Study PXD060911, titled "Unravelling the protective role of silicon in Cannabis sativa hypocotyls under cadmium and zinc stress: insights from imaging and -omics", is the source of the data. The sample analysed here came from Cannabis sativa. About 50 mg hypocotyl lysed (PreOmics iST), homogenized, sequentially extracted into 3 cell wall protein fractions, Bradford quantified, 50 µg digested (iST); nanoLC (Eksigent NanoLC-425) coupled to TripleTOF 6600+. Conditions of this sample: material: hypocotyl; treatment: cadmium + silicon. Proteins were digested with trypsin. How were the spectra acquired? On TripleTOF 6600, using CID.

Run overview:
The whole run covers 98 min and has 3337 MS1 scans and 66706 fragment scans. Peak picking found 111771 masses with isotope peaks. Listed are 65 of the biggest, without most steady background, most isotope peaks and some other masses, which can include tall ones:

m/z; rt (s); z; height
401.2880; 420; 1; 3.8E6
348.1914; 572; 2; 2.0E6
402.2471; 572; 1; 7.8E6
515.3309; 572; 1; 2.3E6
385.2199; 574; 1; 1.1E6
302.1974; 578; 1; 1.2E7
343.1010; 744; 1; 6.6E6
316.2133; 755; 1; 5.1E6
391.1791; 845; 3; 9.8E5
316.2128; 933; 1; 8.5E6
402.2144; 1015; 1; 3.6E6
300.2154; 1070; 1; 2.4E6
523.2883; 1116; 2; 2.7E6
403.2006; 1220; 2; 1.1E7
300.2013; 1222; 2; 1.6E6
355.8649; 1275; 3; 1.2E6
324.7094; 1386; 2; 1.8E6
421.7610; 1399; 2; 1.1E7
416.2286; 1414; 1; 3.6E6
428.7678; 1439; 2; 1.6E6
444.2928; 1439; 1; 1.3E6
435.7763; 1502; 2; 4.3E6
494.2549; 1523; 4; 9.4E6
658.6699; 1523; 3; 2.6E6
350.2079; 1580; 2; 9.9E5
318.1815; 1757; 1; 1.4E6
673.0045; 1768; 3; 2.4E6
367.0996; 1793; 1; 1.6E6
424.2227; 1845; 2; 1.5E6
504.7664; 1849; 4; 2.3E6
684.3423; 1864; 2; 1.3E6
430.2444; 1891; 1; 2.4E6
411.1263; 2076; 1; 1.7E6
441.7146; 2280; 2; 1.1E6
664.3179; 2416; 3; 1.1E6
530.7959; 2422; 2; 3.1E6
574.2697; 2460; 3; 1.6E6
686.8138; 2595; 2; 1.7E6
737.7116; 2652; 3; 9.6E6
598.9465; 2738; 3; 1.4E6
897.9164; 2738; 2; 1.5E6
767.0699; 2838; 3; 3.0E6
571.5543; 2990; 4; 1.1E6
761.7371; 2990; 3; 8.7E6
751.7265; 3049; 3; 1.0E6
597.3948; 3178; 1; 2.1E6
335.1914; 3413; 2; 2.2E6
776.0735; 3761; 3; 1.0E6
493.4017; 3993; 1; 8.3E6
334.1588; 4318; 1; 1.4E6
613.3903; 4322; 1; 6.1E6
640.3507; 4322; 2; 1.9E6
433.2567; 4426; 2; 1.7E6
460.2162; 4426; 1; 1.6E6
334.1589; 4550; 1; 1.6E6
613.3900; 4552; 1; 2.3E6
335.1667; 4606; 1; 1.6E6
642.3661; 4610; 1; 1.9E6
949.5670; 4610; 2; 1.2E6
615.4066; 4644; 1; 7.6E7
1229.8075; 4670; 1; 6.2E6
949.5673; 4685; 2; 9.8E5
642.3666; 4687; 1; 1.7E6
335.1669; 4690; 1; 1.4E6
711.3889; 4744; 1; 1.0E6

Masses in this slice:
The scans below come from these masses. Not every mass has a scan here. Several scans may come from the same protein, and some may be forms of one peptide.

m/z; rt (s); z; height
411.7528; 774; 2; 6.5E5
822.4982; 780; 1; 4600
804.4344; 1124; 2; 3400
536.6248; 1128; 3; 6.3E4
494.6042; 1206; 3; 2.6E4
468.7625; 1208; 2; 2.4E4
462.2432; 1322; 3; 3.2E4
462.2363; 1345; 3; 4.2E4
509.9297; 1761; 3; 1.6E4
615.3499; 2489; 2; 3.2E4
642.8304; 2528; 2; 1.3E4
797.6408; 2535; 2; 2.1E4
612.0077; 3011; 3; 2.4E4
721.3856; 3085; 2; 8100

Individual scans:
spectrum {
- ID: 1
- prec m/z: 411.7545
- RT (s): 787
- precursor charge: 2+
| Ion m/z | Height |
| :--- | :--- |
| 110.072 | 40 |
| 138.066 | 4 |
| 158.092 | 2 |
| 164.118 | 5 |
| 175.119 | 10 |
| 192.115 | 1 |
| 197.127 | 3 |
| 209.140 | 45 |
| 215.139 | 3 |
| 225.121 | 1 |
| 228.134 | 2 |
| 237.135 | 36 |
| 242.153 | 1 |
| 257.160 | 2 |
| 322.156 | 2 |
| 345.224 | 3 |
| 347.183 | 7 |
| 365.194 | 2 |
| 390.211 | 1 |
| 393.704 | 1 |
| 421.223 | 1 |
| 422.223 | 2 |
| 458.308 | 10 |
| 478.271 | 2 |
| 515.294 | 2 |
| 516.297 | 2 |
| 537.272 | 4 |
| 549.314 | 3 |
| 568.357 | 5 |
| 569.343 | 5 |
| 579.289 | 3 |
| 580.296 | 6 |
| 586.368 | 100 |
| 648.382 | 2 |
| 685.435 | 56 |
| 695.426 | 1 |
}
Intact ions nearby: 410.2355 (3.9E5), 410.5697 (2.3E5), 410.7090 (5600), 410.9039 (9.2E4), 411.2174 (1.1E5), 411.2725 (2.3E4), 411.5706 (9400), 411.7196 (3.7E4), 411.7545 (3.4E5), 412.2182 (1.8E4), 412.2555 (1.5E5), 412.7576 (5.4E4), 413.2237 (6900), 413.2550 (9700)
Marked peaks: 175.119 (y1), 345.224 (y3), 458.308 (y4), 586.368 (y5), 685.435 (y6), 237.135 (b2), 365.194 (b3), 549.314 (b5), 648.382 (b6), 158.092 (y1-NH3), 257.160 (y2-NH3), 569.343 (y5-NH3), 347.183 (b3-H2O), 209.140 (a2), 228.134 (int(VQ)), 110.072 (H immonium)
Assignment: HVQLAVR [99%]

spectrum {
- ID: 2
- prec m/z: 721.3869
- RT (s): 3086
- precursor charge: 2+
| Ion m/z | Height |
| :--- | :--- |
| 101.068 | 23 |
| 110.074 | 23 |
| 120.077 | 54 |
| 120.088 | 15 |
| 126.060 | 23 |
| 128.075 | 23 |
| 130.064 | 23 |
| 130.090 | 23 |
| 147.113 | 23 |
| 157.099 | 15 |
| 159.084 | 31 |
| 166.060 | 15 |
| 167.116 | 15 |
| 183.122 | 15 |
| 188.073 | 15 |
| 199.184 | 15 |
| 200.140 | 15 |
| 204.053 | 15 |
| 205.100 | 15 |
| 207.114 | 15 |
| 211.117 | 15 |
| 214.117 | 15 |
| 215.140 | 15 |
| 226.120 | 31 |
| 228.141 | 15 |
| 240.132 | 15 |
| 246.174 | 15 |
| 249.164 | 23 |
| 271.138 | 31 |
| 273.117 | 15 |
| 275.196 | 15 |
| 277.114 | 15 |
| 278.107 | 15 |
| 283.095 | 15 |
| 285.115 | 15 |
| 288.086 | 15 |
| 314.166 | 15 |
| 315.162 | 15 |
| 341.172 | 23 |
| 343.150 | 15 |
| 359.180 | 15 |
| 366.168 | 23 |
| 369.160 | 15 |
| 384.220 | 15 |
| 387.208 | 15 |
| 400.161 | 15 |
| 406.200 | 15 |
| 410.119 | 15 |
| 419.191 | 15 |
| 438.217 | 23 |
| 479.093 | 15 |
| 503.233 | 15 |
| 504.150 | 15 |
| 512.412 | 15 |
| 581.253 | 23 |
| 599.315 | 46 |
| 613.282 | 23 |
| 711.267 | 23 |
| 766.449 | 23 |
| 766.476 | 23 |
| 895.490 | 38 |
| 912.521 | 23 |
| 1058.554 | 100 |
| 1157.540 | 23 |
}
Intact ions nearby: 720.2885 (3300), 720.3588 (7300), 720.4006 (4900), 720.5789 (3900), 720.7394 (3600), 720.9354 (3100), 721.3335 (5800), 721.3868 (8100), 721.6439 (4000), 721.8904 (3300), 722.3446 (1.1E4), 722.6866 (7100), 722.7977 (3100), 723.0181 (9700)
Marked peaks: 766.449 (y6), 895.490 (y7), 1058.554 (y8), 157.099 (b2), 271.138 (b3), 384.220 (b4)
Assignment: VGNLYELTYLTR [90%]

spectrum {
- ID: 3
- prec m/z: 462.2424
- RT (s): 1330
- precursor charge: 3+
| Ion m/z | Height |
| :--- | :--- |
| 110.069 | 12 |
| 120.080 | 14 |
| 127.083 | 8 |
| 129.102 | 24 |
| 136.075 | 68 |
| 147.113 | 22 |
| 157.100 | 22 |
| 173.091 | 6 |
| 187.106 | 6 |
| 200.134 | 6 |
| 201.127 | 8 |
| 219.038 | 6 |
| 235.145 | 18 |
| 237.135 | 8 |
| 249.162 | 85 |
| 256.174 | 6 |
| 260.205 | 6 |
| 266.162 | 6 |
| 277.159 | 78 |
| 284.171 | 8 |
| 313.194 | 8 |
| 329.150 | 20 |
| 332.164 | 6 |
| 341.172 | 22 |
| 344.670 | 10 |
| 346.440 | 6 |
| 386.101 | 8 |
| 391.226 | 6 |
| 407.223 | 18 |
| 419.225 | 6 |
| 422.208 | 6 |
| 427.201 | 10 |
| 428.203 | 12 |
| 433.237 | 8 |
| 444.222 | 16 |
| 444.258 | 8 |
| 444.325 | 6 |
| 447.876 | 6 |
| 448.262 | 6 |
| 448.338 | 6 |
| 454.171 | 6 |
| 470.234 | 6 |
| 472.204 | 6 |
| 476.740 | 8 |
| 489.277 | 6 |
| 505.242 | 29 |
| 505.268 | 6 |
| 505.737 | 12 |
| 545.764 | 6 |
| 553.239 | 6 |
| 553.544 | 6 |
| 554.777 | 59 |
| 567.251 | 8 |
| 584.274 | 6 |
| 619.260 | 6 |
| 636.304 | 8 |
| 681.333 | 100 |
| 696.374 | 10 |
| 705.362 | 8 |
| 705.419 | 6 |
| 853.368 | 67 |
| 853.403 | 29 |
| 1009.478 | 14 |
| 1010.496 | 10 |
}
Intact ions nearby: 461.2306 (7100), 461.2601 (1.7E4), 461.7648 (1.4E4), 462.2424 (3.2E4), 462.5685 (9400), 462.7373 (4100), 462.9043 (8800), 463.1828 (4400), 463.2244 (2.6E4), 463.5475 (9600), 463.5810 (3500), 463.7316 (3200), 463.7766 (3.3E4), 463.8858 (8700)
Marked peaks: 147.113 (y1), 284.171 (y2), 470.234 (y4), 584.274 (y5), 681.333 (y6), 341.172 (y6^2+), 853.368 (y8), 427.201 (y8^2+), 1009.478 (y10), 505.242 (y10^2+), 554.777 (y11^2+), 636.304 (y12^2+), 277.159 (b2), 433.237 (b4), 129.102 (y1-H2O), 266.162 (y2-H2O), 567.251 (y5-NH3), 332.164 (y6-H2O^2+), 545.764 (y11-H2O^2+), 249.162 (a2), 110.069 (H immonium), 136.075 (Y immonium)
Assignment: LYVGVGDPNADHK [90%]

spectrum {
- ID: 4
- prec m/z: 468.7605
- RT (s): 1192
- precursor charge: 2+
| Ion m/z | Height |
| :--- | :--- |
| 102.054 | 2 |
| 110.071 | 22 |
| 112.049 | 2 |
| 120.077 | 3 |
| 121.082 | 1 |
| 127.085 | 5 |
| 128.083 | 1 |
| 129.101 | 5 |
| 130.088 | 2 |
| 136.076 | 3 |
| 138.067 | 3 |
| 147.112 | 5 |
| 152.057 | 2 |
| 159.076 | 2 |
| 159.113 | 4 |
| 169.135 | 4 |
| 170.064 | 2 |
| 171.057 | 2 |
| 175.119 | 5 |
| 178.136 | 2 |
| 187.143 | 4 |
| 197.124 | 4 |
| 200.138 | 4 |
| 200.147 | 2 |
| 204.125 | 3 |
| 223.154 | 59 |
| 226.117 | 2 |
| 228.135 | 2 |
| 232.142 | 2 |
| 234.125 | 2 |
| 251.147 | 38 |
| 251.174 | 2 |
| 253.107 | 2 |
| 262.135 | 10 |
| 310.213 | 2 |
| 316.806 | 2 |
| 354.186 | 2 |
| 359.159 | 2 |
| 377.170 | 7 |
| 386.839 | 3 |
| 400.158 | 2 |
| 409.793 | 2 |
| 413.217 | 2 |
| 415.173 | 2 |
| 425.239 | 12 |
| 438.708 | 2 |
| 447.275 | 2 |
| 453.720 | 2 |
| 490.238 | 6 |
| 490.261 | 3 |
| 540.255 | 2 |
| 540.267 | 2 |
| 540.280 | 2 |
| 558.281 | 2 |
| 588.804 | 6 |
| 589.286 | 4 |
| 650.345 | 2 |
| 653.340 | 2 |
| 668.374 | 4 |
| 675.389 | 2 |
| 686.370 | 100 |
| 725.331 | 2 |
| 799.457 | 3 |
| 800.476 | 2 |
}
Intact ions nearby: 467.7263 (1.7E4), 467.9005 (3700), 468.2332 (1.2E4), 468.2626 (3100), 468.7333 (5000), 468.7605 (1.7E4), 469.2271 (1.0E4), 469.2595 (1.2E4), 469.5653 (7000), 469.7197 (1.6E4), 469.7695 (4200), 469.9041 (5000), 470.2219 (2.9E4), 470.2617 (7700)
Marked peaks: 147.112 (y1), 262.135 (y2), 377.170 (y3), 686.370 (y6), 799.457 (y7), 251.147 (b2), 447.275 (b4), 675.389 (b6), 129.101 (y1-H2O), 130.088 (y1-NH3), 359.159 (y3-H2O), 668.374 (y6-H2O), 223.154 (a2), 310.213 (int(IPV)), 425.239 (int(PVID)), 540.267 (int(PVIDD)), 110.071 (H immonium)
Assignment: HIPVIDDK [75%]; anything else [25%]

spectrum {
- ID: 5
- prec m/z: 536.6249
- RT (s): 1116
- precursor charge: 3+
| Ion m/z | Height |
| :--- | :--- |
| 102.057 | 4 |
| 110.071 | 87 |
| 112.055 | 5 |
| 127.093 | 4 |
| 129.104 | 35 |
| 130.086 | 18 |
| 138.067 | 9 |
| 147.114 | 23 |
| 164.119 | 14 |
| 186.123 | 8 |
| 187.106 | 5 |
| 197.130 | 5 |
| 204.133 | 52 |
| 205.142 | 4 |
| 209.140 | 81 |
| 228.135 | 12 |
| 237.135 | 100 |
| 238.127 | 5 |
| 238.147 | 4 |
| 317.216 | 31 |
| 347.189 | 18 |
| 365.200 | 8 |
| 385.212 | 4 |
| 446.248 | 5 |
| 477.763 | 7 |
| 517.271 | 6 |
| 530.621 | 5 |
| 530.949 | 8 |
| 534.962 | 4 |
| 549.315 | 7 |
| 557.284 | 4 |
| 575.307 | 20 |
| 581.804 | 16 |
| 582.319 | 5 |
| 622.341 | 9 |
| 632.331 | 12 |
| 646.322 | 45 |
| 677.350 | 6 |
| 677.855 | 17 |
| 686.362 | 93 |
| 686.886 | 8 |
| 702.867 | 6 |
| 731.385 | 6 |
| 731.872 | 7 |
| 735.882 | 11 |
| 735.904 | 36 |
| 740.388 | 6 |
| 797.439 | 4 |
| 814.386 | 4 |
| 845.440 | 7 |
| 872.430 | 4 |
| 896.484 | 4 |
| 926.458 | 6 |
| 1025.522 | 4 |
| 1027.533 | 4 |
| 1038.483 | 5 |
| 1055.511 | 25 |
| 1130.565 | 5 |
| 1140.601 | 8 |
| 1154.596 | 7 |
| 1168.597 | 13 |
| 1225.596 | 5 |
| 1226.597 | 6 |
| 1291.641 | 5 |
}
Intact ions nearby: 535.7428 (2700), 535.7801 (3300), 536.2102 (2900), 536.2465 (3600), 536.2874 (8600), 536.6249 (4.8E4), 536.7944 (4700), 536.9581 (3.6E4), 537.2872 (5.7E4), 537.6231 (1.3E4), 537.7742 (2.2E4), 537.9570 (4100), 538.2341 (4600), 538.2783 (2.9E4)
Compared with scan 1, this peptide measures about 785.36 Da heavier. Recurring here: that scan's b2, b3 and b5. Moved by the same mass: that scan's y3 to 1130.565 (y10 here).
Marked peaks: 147.114 (y1), 204.133 (y2), 317.216 (y3), 575.307 (y5), 1130.565 (y10), 622.341 (y11^2+), 686.362 (y12^2+), 735.904 (y13^2+), 237.135 (b2), 365.200 (b3), 549.315 (b5), 517.271 (b9^2+), 581.804 (b10^2+), 1291.641 (b11), 646.322 (b11^2+), 702.867 (b12^2+), 731.385 (b13^2+), 129.104 (y1-H2O), 130.086 (y1-NH3), 186.123 (y2-H2O), 187.106 (y2-NH3), 557.284 (y5-H2O), 677.350 (y12-H2O^2+), 677.855 (y12-NH3^2+), 347.189 (b3-H2O), 209.140 (a2), 530.621 (p-H2O^3+), 530.949 (p-NH3^3+), 228.135 (int(VQ)), 102.057 (E immonium), 110.071 (H immonium)
Assignment: HVQLAVRNDEELGK [99%]

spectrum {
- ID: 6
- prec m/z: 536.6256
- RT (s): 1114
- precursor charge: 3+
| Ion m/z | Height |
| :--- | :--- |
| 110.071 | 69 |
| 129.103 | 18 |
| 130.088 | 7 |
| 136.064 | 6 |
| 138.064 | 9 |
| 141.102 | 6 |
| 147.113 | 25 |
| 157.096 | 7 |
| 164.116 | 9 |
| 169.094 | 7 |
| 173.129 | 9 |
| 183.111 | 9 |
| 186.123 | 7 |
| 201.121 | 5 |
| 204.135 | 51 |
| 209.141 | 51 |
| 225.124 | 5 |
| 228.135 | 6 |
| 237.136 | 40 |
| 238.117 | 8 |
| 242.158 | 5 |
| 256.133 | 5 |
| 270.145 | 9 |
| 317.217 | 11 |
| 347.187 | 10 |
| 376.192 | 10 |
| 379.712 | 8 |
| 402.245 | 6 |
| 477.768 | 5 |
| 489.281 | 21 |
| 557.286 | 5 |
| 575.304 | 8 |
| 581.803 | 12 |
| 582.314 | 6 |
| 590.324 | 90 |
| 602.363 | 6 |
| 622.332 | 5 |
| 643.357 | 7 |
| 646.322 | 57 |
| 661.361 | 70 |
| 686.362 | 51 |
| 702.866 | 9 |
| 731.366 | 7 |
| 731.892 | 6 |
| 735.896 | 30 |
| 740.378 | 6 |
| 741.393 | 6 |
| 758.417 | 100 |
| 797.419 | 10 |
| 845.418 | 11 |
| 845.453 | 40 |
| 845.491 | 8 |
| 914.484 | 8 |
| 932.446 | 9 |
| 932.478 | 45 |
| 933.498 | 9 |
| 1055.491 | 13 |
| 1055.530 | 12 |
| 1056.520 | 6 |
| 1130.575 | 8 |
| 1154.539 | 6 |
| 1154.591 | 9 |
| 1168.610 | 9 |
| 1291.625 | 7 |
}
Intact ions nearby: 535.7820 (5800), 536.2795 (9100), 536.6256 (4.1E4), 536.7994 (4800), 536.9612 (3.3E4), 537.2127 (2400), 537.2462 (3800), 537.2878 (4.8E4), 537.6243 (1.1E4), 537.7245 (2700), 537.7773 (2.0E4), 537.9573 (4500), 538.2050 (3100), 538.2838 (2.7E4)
Same precursor as scan 5 and at about the same time. The peaks in common include that scan's y1, y2, y3, y5, y10, y11^2+, y12^2+ and y13^2+.
Marked peaks: 147.113 (y1), 204.135 (y2), 317.217 (y3), 575.304 (y5), 1130.575 (y10), 622.332 (y11^2+), 686.362 (y12^2+), 735.896 (y13^2+), 237.136 (b2), 581.803 (b10^2+), 1291.625 (b11), 646.322 (b11^2+), 702.866 (b12^2+), 731.366 (b13^2+), 129.103 (y1-H2O), 130.088 (y1-NH3), 186.123 (y2-H2O), 557.286 (y5-H2O), 347.187 (b3-H2O), 209.141 (a2), 228.135 (int(VQ)), 110.071 (H immonium)
Assignment: HVQLAVRNDEELGK [99%]

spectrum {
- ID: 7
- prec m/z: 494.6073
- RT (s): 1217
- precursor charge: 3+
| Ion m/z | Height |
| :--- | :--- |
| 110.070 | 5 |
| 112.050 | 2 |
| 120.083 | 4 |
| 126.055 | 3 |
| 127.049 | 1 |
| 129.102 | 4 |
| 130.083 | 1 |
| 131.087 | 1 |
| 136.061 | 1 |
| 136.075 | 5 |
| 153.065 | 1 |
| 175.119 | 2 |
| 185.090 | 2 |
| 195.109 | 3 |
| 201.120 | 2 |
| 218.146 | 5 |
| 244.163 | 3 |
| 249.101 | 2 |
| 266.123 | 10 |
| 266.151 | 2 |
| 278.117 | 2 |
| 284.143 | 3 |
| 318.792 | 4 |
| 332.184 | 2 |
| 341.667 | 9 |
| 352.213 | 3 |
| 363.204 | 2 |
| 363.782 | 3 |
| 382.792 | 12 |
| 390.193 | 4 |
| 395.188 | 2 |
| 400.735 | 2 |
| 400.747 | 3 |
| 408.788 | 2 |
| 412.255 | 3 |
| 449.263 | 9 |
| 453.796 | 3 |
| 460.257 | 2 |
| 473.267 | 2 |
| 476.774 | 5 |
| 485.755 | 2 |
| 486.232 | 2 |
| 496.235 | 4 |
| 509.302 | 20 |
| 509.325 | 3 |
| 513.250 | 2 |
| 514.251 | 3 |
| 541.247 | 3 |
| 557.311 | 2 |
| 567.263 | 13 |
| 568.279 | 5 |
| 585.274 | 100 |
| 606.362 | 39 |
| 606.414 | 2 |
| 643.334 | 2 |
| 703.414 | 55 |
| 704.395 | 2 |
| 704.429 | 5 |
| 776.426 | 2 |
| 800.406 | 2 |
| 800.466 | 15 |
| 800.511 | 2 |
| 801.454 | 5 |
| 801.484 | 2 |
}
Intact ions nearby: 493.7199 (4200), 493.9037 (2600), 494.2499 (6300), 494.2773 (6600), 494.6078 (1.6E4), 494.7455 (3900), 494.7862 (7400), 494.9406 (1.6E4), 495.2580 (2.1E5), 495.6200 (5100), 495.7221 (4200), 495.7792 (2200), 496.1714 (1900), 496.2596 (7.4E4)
Marked peaks: 244.163 (y2), 412.255 (y4), 509.302 (y5), 606.362 (y6), 703.414 (y7), 352.213 (y7^2+), 800.466 (y8), 400.735 (y8^2+), 449.263 (y9^2+), 266.123 (b2), 585.274 (b5), 341.667 (b6^2+), 390.193 (b7^2+), 129.102 (y1-H2O), 249.101 (b2-NH3), 395.188 (b3-H2O), 496.235 (b4-H2O), 567.263 (b5-H2O), 363.204 (int(APPP)), 460.257 (int(PPPPA)), 110.070 (H immonium), 120.083 (F immonium)
Assignment: HQFTAPPPPPPAPK [99%]

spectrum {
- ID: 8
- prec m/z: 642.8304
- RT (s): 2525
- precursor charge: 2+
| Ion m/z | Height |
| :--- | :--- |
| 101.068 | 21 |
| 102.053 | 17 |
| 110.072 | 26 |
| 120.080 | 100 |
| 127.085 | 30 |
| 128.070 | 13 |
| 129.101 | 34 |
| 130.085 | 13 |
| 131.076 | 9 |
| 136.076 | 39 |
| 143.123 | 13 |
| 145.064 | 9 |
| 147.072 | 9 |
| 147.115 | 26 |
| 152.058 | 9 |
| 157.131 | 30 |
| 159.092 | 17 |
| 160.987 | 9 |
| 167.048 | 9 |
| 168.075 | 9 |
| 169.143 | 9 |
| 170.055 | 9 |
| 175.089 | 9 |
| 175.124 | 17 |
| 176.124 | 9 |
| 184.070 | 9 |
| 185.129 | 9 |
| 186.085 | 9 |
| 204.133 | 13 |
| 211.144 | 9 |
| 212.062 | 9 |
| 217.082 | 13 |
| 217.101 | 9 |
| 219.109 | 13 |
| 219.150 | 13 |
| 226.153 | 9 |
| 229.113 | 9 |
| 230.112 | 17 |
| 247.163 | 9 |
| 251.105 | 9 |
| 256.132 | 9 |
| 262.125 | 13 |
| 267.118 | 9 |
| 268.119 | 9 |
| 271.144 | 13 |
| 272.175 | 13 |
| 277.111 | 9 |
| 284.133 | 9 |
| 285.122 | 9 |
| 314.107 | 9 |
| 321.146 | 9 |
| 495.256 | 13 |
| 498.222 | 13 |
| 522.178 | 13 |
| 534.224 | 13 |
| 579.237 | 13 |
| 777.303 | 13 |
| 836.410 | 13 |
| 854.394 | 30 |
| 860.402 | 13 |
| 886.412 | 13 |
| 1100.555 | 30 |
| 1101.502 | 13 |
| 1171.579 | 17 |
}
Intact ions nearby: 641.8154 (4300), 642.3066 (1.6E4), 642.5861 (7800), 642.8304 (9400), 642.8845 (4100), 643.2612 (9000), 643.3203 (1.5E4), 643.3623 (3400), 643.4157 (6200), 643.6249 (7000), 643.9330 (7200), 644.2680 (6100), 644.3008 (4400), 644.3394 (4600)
Marked peaks: 147.115 (y1), 854.394 (y8), 1171.579 (y11), 185.129 (b2), 129.101 (y1-H2O), 130.085 (y1-NH3), 157.131 (a2), 230.112 (int(ASA)), 120.080 (F immonium)
Assignment: IAFVDSASAFEK [90%]

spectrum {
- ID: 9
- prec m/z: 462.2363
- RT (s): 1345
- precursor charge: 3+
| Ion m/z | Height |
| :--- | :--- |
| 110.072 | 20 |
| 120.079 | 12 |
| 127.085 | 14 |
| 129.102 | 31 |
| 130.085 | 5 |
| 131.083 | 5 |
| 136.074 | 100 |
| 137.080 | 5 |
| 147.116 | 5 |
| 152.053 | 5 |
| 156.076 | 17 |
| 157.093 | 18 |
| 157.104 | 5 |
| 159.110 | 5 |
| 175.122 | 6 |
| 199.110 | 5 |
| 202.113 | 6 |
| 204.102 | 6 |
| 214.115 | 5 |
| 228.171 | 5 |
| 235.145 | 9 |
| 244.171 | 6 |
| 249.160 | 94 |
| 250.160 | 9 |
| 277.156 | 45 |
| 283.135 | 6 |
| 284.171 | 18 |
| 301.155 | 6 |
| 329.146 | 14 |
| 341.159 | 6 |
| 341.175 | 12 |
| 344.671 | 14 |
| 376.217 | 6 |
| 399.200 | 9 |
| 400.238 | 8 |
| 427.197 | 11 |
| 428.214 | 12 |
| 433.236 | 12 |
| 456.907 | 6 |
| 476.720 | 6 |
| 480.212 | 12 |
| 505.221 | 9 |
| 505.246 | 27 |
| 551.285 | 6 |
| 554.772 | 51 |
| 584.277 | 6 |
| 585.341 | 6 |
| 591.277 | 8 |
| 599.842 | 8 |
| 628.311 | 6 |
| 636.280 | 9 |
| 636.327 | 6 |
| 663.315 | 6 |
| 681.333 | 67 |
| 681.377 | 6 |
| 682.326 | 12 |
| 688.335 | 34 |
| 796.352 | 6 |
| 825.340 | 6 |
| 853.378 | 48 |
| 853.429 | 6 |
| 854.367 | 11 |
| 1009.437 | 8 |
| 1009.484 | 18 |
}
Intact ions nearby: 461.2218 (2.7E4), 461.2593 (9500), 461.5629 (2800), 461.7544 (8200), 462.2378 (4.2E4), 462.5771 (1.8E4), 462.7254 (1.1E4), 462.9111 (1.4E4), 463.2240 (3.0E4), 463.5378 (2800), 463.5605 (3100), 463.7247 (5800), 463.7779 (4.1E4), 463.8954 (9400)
Same precursor as scan 3 and at about the same time. Shared peaks include that scan's y5, y6, y6^2+, y8, y8^2+, y10, y10^2+ and y11^2+.
Marked peaks: 147.116 (y1), 284.171 (y2), 399.200 (y3), 584.277 (y5), 681.333 (y6), 341.175 (y6^2+), 796.352 (y7), 853.378 (y8), 427.197 (y8^2+), 476.720 (y9^2+), 1009.484 (y10), 505.246 (y10^2+), 554.772 (y11^2+), 277.156 (b2), 376.217 (b3), 129.102 (y1-H2O), 130.085 (y1-NH3), 663.315 (y6-H2O), 249.160 (a2), 329.146 (int(GVGD)), 110.072 (H immonium), 136.074 (Y immonium)
Assignment: LYVGVGDPNADHK [99%]

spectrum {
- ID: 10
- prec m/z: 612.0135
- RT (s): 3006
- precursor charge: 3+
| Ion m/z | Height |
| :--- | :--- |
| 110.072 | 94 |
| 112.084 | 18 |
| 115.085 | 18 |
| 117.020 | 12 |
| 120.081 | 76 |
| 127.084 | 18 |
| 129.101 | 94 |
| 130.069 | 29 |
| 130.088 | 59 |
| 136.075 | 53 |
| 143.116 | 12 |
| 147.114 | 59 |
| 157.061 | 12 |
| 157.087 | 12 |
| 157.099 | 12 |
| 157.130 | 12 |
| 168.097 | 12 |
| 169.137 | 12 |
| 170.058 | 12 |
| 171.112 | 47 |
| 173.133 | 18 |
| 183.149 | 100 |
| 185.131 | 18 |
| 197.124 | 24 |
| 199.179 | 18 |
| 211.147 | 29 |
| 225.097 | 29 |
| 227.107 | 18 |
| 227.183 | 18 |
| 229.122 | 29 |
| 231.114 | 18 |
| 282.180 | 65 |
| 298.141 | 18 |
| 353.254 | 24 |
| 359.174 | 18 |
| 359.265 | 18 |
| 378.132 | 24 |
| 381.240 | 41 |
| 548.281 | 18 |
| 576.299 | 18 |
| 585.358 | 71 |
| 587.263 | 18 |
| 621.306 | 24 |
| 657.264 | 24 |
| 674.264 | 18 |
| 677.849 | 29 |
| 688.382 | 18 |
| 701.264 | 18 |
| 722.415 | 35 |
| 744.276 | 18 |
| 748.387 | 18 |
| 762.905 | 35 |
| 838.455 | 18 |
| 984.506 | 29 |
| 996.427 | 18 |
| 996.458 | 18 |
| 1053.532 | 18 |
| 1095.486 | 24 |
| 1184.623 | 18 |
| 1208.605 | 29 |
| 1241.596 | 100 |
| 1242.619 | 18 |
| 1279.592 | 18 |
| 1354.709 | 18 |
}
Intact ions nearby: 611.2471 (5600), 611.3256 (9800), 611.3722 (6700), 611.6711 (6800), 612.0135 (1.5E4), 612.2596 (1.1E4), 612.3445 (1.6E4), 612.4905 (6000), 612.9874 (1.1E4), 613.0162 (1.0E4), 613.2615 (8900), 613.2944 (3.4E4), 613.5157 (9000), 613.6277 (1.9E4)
Marked peaks: 147.114 (y1), 359.265 (y3), 585.358 (y5), 722.415 (y6), 984.506 (y8), 1241.596 (y11), 621.306 (y11^2+), 1354.709 (y12), 677.849 (y12^2+), 762.905 (y14^2+), 197.124 (b2), 381.240 (b4), 129.101 (y1-H2O), 130.088 (y1-NH3), 548.281 (y9-H2O^2+), 353.254 (a4), 282.180 (int(PLA)), 110.072 (H immonium), 120.081 (F immonium)
Assignment: VPLAVLGAEFDHPEIVK [98%]

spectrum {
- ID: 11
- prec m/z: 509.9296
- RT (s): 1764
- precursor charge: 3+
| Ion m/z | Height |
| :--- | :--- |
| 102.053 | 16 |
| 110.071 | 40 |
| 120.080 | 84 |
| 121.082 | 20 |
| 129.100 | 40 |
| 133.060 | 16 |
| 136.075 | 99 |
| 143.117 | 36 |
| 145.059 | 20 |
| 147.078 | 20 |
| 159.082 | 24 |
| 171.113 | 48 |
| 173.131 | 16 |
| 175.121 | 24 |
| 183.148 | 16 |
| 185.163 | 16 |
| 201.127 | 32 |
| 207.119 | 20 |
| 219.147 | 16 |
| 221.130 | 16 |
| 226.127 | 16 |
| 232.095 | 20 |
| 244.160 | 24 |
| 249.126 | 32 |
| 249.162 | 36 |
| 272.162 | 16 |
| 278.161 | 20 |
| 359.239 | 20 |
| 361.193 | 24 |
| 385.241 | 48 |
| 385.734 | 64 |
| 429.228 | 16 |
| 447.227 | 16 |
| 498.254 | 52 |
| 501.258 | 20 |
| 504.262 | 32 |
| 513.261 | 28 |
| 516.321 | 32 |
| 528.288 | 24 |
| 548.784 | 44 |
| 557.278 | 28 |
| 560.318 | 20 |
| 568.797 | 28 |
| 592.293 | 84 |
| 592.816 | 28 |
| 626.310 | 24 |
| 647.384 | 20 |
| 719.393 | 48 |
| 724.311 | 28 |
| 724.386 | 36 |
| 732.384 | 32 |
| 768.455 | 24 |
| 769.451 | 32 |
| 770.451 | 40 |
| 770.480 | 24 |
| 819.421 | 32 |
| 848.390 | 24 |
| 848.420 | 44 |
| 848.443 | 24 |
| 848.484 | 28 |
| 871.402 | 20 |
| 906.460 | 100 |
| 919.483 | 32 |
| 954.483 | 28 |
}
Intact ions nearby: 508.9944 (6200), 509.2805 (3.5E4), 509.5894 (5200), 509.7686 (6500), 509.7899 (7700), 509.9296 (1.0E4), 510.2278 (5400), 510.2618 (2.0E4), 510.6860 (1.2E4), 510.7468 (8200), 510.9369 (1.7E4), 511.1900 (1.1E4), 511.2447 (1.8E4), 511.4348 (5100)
Marked peaks: 175.121 (y1), 361.193 (y2), 498.254 (y3), 954.483 (y7), 513.261 (y8^2+), 548.784 (y9^2+), 592.293 (y10^2+), 145.059 (b2), 232.095 (b3), 504.262 (p-NH3^3+), 110.071 (H immonium)
Assignment: SGSLSAASQQIHWR [99%]

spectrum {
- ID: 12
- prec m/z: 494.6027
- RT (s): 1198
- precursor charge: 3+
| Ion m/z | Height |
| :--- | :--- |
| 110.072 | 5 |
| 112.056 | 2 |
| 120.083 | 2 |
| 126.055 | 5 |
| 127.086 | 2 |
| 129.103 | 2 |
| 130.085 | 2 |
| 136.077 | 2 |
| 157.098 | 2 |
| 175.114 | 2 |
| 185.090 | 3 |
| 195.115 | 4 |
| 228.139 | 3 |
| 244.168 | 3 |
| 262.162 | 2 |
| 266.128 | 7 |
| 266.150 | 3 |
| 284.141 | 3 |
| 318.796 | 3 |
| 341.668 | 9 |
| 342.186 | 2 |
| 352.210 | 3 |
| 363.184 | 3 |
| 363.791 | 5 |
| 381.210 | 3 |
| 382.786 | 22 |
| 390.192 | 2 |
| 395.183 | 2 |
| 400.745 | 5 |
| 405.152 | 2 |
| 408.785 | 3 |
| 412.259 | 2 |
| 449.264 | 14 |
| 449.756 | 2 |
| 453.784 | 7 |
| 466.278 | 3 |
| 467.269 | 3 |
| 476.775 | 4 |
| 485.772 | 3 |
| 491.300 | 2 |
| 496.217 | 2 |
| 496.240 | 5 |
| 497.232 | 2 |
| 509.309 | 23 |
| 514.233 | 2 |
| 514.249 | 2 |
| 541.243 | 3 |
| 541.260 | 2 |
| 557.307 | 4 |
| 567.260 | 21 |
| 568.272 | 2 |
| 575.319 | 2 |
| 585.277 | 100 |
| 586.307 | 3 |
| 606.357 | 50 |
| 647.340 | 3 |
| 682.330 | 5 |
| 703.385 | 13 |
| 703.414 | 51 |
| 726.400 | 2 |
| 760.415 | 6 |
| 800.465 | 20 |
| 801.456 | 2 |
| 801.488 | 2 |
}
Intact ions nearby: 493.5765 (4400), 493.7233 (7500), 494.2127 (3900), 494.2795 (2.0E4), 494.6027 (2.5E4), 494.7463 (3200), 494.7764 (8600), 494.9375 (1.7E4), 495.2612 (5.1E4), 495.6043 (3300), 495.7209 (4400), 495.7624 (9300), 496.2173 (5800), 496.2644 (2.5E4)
The same precursor as scan 7 and at about the same time. Shared peaks include scan 7's y2, y4, y5, y6, y7, y7^2+, y8 and y9^2+.
Marked peaks: 244.168 (y2), 412.259 (y4), 509.309 (y5), 606.357 (y6), 703.414 (y7), 352.210 (y7^2+), 800.465 (y8), 449.264 (y9^2+), 266.128 (b2), 514.233 (b4), 585.277 (b5), 682.330 (b6), 341.668 (b6^2+), 390.192 (b7^2+), 129.103 (y1-H2O), 130.085 (y1-NH3), 395.183 (b3-H2O), 496.240 (b4-H2O), 567.260 (b5-H2O), 284.141 (b5-H2O^2+), 195.115 (int(PP)), 266.150 (int(APP)), 557.307 (int(PPPPPA)), 110.072 (H immonium), 120.083 (F immonium)
Assignment: HQFTAPPPPPPAPK [99%]

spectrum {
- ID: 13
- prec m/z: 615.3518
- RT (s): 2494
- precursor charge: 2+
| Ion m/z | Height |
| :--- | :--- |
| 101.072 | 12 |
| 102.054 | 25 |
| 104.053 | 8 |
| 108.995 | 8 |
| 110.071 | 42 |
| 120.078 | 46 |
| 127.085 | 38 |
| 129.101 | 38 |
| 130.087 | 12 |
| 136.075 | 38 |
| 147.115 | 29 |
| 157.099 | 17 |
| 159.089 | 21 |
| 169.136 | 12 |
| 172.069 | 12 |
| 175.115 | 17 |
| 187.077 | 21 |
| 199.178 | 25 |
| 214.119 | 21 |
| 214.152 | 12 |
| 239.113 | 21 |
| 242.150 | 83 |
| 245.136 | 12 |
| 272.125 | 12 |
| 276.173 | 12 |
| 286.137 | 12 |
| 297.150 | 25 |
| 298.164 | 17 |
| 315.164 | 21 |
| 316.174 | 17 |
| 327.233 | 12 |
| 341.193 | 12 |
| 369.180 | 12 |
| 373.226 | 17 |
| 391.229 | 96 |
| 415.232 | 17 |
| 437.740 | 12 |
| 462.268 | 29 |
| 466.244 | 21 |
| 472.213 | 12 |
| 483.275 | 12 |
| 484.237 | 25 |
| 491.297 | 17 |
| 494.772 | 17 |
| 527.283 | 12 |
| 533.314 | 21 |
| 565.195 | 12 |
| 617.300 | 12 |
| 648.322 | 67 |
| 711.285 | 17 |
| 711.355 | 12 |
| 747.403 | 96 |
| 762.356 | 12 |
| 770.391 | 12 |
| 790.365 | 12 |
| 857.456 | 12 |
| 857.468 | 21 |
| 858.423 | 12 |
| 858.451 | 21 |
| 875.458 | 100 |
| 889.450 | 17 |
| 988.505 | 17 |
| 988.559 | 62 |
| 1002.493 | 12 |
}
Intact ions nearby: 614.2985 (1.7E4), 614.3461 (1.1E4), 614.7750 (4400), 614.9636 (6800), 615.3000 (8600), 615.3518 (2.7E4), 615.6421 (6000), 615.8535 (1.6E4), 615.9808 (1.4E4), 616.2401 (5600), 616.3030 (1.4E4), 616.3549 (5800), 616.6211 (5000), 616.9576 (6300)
Marked peaks: 147.115 (y1), 391.229 (y3), 462.268 (y4), 533.314 (y5), 747.403 (y7), 875.458 (y8), 988.559 (y9), 494.772 (y9^2+), 242.150 (b3), 129.101 (y1-H2O), 130.087 (y1-NH3), 857.456 (y8-H2O), 858.423 (y8-NH3), 101.072 (a2), 214.152 (a3), 120.078 (F immonium)
Assignment: GAIIQVDAAPFK [95%]

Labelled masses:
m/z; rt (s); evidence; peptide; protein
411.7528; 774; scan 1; HVQLAVR; Histone H2A (A0A7J6E2L9)
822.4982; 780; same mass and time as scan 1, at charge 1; HVQLAVR; Histone H2A (A0A7J6E2L9)
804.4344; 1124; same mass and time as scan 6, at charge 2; HVQLAVRNDEELGK; Histone H2A (A0A7J6E2L9)
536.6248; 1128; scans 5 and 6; HVQLAVRNDEELGK; Histone H2A (A0A7J6E2L9)
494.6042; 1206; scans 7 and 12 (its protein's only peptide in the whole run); HQFTAPPPPPPAPK; Patellin-3 (A0A7J6GRD1) (rests on one peptide)
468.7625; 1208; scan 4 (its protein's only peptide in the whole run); HIPVIDDK (uncertain); Calcium uniporter protein (A0A7J6EL12), if the peptide is right (rests on one peptide)
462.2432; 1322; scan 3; LYVGVGDPNADHK; Endoglucanase (A0A7J6EWY7)
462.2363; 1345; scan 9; LYVGVGDPNADHK; Endoglucanase (A0A7J6EWY7)
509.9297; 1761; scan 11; SGSLSAASQQIHWR; Endoglucanase (A0A7J6EWY7)
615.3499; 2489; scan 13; GAIIQVDAAPFK; 40S ribosomal protein S8 (A0AB40EDE8)
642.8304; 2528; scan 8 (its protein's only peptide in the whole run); IAFVDSASAFEK; Maintenance of Photosystem II under High light 2 C-terminal domain-containing protein (A0A7J6E7Q0) (rests on one peptide)
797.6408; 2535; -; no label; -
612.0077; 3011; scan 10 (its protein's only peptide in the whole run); VPLAVLGAEFDHPEIVK; Dienelactone hydrolase domain-containing protein (A0A7J6EMH3) (rests on one peptide)
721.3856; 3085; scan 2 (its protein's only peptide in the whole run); VGNLYELTYLTR; FAD-binding PCMH-type domain-containing protein (A0A7J6G1N9) (rests on one peptide)

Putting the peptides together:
- Scans 1, 5 and 6: 2 peptides of Histone H2A (G4B88_008801, A0A7J6E2L9). These scans cover residues 174-187 of its 369 residues.
- Scans 3, 9 and 11: 2 peptides of Endoglucanase (LOC115717120, A0A7J6EWY7). These scans cover residues 47-60 and 139-151 of its 492 residues.